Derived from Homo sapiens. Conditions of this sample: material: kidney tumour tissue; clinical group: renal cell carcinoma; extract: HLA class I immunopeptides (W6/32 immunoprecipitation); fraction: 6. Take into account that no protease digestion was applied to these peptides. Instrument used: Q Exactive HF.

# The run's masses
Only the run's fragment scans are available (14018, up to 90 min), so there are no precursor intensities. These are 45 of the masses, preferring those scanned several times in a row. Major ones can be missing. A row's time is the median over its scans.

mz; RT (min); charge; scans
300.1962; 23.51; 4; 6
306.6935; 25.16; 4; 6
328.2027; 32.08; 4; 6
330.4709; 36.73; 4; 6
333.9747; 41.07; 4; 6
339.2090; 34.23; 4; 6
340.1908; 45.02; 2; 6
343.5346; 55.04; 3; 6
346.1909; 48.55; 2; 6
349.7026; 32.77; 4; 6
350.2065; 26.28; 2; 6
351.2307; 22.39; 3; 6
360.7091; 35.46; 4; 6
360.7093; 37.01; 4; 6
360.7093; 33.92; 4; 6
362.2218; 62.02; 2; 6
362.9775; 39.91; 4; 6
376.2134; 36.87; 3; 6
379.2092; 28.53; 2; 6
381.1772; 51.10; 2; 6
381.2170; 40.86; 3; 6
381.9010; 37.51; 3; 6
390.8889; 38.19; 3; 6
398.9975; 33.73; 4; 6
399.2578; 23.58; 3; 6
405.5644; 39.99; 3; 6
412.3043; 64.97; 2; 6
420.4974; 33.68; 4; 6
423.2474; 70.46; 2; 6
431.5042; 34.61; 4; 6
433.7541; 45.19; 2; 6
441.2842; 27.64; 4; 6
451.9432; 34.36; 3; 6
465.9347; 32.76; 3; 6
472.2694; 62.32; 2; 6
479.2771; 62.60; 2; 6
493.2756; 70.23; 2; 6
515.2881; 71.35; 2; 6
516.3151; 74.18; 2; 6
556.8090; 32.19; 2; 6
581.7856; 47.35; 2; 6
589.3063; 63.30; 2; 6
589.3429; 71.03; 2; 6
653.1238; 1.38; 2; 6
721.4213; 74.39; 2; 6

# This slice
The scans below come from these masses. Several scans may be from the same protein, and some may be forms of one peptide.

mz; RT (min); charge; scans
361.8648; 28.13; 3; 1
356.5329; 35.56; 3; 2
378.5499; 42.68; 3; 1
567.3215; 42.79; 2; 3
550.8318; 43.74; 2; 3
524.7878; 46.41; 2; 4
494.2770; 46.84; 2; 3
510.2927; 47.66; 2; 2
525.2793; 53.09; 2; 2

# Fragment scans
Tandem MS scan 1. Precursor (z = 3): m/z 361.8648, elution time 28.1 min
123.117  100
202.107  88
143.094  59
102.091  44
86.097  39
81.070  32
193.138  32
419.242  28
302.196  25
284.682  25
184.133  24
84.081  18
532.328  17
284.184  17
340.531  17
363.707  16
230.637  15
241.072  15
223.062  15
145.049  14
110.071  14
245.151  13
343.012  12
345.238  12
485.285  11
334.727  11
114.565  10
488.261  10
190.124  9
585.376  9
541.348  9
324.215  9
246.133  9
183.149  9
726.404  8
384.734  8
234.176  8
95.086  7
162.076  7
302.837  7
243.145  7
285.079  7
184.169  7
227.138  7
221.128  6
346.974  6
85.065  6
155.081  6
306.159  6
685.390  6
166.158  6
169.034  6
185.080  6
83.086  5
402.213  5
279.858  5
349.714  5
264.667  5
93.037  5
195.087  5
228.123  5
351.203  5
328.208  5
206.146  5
Peak annotations: 419.24 (y3 +MRL), 532.33 (y4 +I), 726.40 (y6 +GH), 363.71 (y6++), 402.21 (y3-NH3), 351.20 (b4-CH4SO), 488.26 (b5-CH4SO), 340.53 (precursor-CH4SO+++), 86.10 (Imm-L/I), 110.07 (Imm-H)
Peptide candidates:
1) M(+15.99)PLGHIMRL | probable

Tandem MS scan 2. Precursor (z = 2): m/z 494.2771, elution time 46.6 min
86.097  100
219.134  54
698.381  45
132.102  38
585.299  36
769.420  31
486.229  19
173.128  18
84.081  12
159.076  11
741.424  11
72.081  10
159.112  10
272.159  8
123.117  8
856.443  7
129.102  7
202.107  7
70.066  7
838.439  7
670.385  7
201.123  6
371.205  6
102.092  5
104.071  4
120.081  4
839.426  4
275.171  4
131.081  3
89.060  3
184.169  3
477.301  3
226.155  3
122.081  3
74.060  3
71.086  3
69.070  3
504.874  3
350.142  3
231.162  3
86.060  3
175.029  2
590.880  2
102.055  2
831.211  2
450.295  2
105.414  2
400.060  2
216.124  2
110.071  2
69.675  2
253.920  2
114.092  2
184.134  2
Peak annotations: 132.10 (y1 +L), 219.13 (y2 +S), 371.21 (b3 +RVD), 486.23 (b4 +D), 585.30 (b5 +V), 698.38 (b6 +L), 769.42 (b7 +A), 856.44 (b8 +S), 114.09 (y1-H2O), 201.12 (y2-H2O), 272.16 (y3-H2O), 838.44 (b8-H2O), 839.43 (b8-NH3), 670.39 (a6), 741.42 (a7), 131.08 (internal AS-CO), 159.08 (internal AS), 72.08 (Imm-V), 86.10 (Imm-L/I)
Peptide candidates:
1) RVDDVLASL | confident

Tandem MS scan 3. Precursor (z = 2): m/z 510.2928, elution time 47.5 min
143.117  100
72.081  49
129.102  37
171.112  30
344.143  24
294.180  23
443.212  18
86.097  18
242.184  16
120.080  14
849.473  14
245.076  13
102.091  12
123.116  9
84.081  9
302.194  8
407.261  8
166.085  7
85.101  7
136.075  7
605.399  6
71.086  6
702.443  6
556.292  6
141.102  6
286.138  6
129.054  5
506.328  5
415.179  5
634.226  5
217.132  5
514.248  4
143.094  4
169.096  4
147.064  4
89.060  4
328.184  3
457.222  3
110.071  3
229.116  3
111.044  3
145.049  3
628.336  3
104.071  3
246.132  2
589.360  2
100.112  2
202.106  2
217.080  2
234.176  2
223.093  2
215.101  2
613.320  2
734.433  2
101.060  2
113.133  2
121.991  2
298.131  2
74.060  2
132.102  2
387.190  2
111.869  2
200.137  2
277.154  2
Peak annotations: 166.09 (y1 +F), 294.18 (y2 +K), 407.26 (y3 +L), 506.33 (y4 +V), 605.40 (y5 +V), 734.43 (y6 +E), 849.47 (y7 +D), 171.11 (b2 +AV), 286.14 (b3 +D), 415.18 (b4 +E), 514.25 (b5 +V), 613.32 (b6 +V), 277.15 (y2-NH3), 143.12 (a2), 215.10 (internal VD), 217.08 (internal DE-CO), 229.12 (internal EV), 242.18 (internal LK), 245.08 (internal DE), 328.18 (internal EVV), 344.14 (internal VDE), 443.21 (internal VDEV), 72.08 (Imm-V), 84.08 (Imm-K-NH3), 86.10 (Imm-L/I), 120.08 (Imm-F)
Peptide candidates:
1) AVDEVVLKF | confident

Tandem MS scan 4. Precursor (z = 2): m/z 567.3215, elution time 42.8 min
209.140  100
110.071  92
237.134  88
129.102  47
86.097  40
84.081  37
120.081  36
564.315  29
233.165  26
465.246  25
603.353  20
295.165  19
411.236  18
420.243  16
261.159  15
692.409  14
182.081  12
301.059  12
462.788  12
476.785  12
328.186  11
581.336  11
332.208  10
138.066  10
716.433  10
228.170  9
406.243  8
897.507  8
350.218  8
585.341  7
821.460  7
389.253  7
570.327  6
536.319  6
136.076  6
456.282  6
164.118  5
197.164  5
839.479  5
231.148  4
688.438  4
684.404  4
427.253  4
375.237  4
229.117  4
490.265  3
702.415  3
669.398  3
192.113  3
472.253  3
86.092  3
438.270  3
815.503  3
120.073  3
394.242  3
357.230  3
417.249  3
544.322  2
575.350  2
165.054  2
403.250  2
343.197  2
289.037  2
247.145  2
Peak annotations: 182.08 (y1 +Y), 295.17 (y2 +L), 570.33 (y4 +KF), 669.40 (y5 +V), 897.51 (y7 +ID), 237.13 (b2 +HV), 350.22 (b3 +I), 465.25 (b4 +D), 564.32 (b5 +V), 692.41 (b6 +K), 839.48 (b7 +F), 420.24 (b7++), 476.79 (b8++ +L), 332.21 (b3-H2O), 821.46 (b7-H2O), 411.24 (b7-H2O++), 209.14 (a2), 536.32 (a5), 228.17 (internal VK), 229.12 (internal ID), 233.17 (internal FL-CO), 261.16 (internal FL), 328.19 (internal VID), 343.20 (internal DVK), 375.24 (internal VKF), 389.25 (internal KFL), 427.25 (internal VIDV), 456.28 (internal IDVK), 490.27 (internal DVKF), 84.08 (Imm-K-NH3), 86.10 (Imm-L/I), 110.07 (Imm-H), 120.08 (Imm-F), 136.08 (Imm-Y)
Peptide candidates:
1) HVIDVKFLY | confident

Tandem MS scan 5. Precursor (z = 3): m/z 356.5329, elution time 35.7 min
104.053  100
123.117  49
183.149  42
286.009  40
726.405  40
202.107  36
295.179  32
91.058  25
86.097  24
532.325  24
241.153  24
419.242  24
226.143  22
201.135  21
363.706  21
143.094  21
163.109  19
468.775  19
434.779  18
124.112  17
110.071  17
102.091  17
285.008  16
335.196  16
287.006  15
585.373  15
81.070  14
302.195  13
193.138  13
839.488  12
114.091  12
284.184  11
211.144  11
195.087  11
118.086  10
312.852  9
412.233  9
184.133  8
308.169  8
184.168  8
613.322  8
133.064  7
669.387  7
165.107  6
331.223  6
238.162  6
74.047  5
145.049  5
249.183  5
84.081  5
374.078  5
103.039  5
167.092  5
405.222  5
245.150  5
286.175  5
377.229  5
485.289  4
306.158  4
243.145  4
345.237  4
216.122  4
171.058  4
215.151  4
Against scan 1, the neutral mass is about 16.00 Da lighter. Recurring here: scan 1's y3, y4, y6 and y6++.
Peak annotations: 419.24 (y3 +MRL), 532.33 (y4 +I), 669.39 (y5 +H), 335.20 (y5++), 726.41 (y6 +G), 363.71 (y6++), 839.49 (y7 +L), 468.78 (y8++ +P), 312.85 (y8+++), 114.09 (y1-H2O), 308.17 (internal LGH), 405.22 (internal PLGH), 86.10 (Imm-L/I), 104.05 (Imm-M), 110.07 (Imm-H)
Peptide candidates:
1) MPLGHIMRL | confident

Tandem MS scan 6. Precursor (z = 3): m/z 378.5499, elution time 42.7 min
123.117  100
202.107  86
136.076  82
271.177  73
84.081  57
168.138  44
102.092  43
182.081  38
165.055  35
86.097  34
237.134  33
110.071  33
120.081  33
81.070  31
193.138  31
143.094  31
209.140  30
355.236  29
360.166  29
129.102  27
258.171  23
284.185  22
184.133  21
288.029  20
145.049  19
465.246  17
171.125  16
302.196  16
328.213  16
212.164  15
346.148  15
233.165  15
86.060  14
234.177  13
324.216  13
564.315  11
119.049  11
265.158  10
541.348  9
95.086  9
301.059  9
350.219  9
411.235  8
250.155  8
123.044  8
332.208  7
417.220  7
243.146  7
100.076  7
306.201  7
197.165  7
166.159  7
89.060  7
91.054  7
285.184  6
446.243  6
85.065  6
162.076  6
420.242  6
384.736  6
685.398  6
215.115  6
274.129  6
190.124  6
Same neutral mass as scan 4, in a different charge state and at about the same time. The peaks in common include that scan's b2, b3, b4, b5, b7++ and y1.
Peak annotations: 182.08 (y1 +Y), 237.13 (b2 +HV), 350.22 (b3 +I), 465.25 (b4 +D), 564.32 (b5 +V), 420.24 (b7++ +KF), 332.21 (b3-H2O), 411.24 (b7-H2O++), 209.14 (a2), 84.08 (Imm-K-NH3), 86.10 (Imm-L/I), 110.07 (Imm-H), 120.08 (Imm-F), 136.08 (Imm-Y)
Peptide candidates:
1) HVIDVKFLY | confident

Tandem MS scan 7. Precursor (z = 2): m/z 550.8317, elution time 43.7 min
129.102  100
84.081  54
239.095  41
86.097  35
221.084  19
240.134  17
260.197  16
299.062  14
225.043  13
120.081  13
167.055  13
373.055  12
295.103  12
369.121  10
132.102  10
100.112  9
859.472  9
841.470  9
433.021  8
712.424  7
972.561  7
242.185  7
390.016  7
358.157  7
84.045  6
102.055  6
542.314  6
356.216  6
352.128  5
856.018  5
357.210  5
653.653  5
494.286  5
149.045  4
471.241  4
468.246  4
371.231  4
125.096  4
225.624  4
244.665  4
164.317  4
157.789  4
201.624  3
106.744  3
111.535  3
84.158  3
Peak annotations: 132.10 (y1 +L), 260.20 (y2 +K), 859.47 (y7), 972.56 (y8 +L), 242.19 (b2 +KL), 357.21 (b3 +D), 712.42 (b6 +ELL), 841.47 (b7 +E), 371.23 (y3-H2O), 468.25 (b4-H2O), 542.31 (precursor-NH3++), 356.22 (internal ELL), 471.24 (internal LDEL), 84.05 (Imm-E-H2O), 84.08 (Imm-K-NH3), 86.10 (Imm-L/I), 102.06 (Imm-E)
Peptide candidates:
1) KLDELLEKL | confident

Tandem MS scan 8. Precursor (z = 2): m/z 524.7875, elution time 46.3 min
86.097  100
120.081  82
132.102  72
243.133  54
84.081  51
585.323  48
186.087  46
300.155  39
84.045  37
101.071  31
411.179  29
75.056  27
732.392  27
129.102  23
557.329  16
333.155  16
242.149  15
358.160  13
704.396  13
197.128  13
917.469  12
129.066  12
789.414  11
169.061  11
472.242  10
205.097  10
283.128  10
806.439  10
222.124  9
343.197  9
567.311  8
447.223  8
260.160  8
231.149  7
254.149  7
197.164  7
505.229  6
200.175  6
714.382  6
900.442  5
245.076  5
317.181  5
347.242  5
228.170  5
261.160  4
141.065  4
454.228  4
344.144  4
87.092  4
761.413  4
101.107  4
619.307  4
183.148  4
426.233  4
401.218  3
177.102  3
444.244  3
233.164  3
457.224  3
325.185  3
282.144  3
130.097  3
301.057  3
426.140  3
Peak annotations: 132.10 (y1 +L), 260.16 (y2 +Q), 317.18 (y3 +G), 228.17 (b2 +KV), 343.20 (b3 +D), 472.24 (b4 +E), 585.32 (b5 +I), 732.39 (b6 +F), 789.41 (b7 +G), 917.47 (b8 +Q), 242.15 (y2-H2O), 243.13 (y2-NH3), 300.16 (y3-NH3), 447.22 (y4-NH3), 325.19 (b3-H2O), 454.23 (b4-H2O), 567.31 (b5-H2O), 714.38 (b6-H2O), 900.44 (b8-NH3), 101.11 (a1), 200.18 (a2), 444.24 (a4), 557.33 (a5), 704.40 (a6), 761.41 (a7), 177.10 (internal FG-CO), 186.09 (internal GQ), 205.10 (internal FG), 233.16 (internal IF-CO), 245.08 (internal DE), 261.16 (internal IF), 333.16 (internal FGQ), 344.14 (internal VDE), 358.16 (internal DEI), 505.23 (internal DEIF), 84.05 (Imm-E-H2O), 84.08 (Imm-K-NH3), 86.10 (Imm-L/I), 101.07 (Imm-Q), 120.08 (Imm-F)
Peptide candidates:
1) KVDEIFGQL | confident

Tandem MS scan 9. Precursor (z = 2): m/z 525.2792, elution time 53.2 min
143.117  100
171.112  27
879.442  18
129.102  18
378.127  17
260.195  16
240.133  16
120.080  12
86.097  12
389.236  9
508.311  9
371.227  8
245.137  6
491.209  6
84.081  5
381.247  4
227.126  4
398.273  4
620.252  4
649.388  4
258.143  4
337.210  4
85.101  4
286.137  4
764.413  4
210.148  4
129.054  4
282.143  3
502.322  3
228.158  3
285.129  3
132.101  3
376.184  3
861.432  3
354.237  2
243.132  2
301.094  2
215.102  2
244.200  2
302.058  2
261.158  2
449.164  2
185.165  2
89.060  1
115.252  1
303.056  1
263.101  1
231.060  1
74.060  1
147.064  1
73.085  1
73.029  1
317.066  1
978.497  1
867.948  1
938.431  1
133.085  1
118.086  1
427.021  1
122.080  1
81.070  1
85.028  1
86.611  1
Peak annotations: 132.10 (y1 +L), 260.20 (y2 +K), 389.24 (y3 +E), 502.32 (y4 +I), 649.39 (y5 +F), 764.41 (y6 +D), 879.44 (y7 +D), 978.50 (y8 +V), 171.11 (b2 +AV), 286.14 (b3 +D), 371.23 (y3-H2O), 861.43 (y7-H2O), 143.12 (a2), 258.14 (a3), 215.10 (internal VD), 231.06 (internal DD), 243.13 (internal IE), 261.16 (internal FI), 263.10 (internal DF), 376.18 (internal DFI), 378.13 (internal DDF), 491.21 (internal DDFI), 84.08 (Imm-K-NH3), 86.10 (Imm-L/I), 120.08 (Imm-F)
Peptide candidates:
1) AVDDFIEKL | confident

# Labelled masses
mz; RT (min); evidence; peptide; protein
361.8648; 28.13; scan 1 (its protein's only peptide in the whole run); M(+15.99)PLGHIMRL; EGLN3 (rests on one peptide)
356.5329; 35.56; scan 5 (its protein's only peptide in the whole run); MPLGHIMRL; EGLN3 (rests on one peptide)
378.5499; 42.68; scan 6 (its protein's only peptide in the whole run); HVIDVKFLY; DDB1 (rests on one peptide)
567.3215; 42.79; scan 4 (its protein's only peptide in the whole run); HVIDVKFLY; DDB1 (rests on one peptide)
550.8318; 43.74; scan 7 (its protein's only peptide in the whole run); KLDELLEKL; COG3 (rests on one peptide)
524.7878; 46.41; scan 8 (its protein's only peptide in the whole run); KVDEIFGQL; GAR1 (rests on one peptide)
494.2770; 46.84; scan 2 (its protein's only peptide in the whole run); RVDDVLASL; SEC14L1 (rests on one peptide)
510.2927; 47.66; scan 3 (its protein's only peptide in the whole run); AVDEVVLKF; PLOD2 (rests on one peptide)
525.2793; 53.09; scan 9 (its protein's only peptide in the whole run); AVDDFIEKL; PGD (rests on one peptide)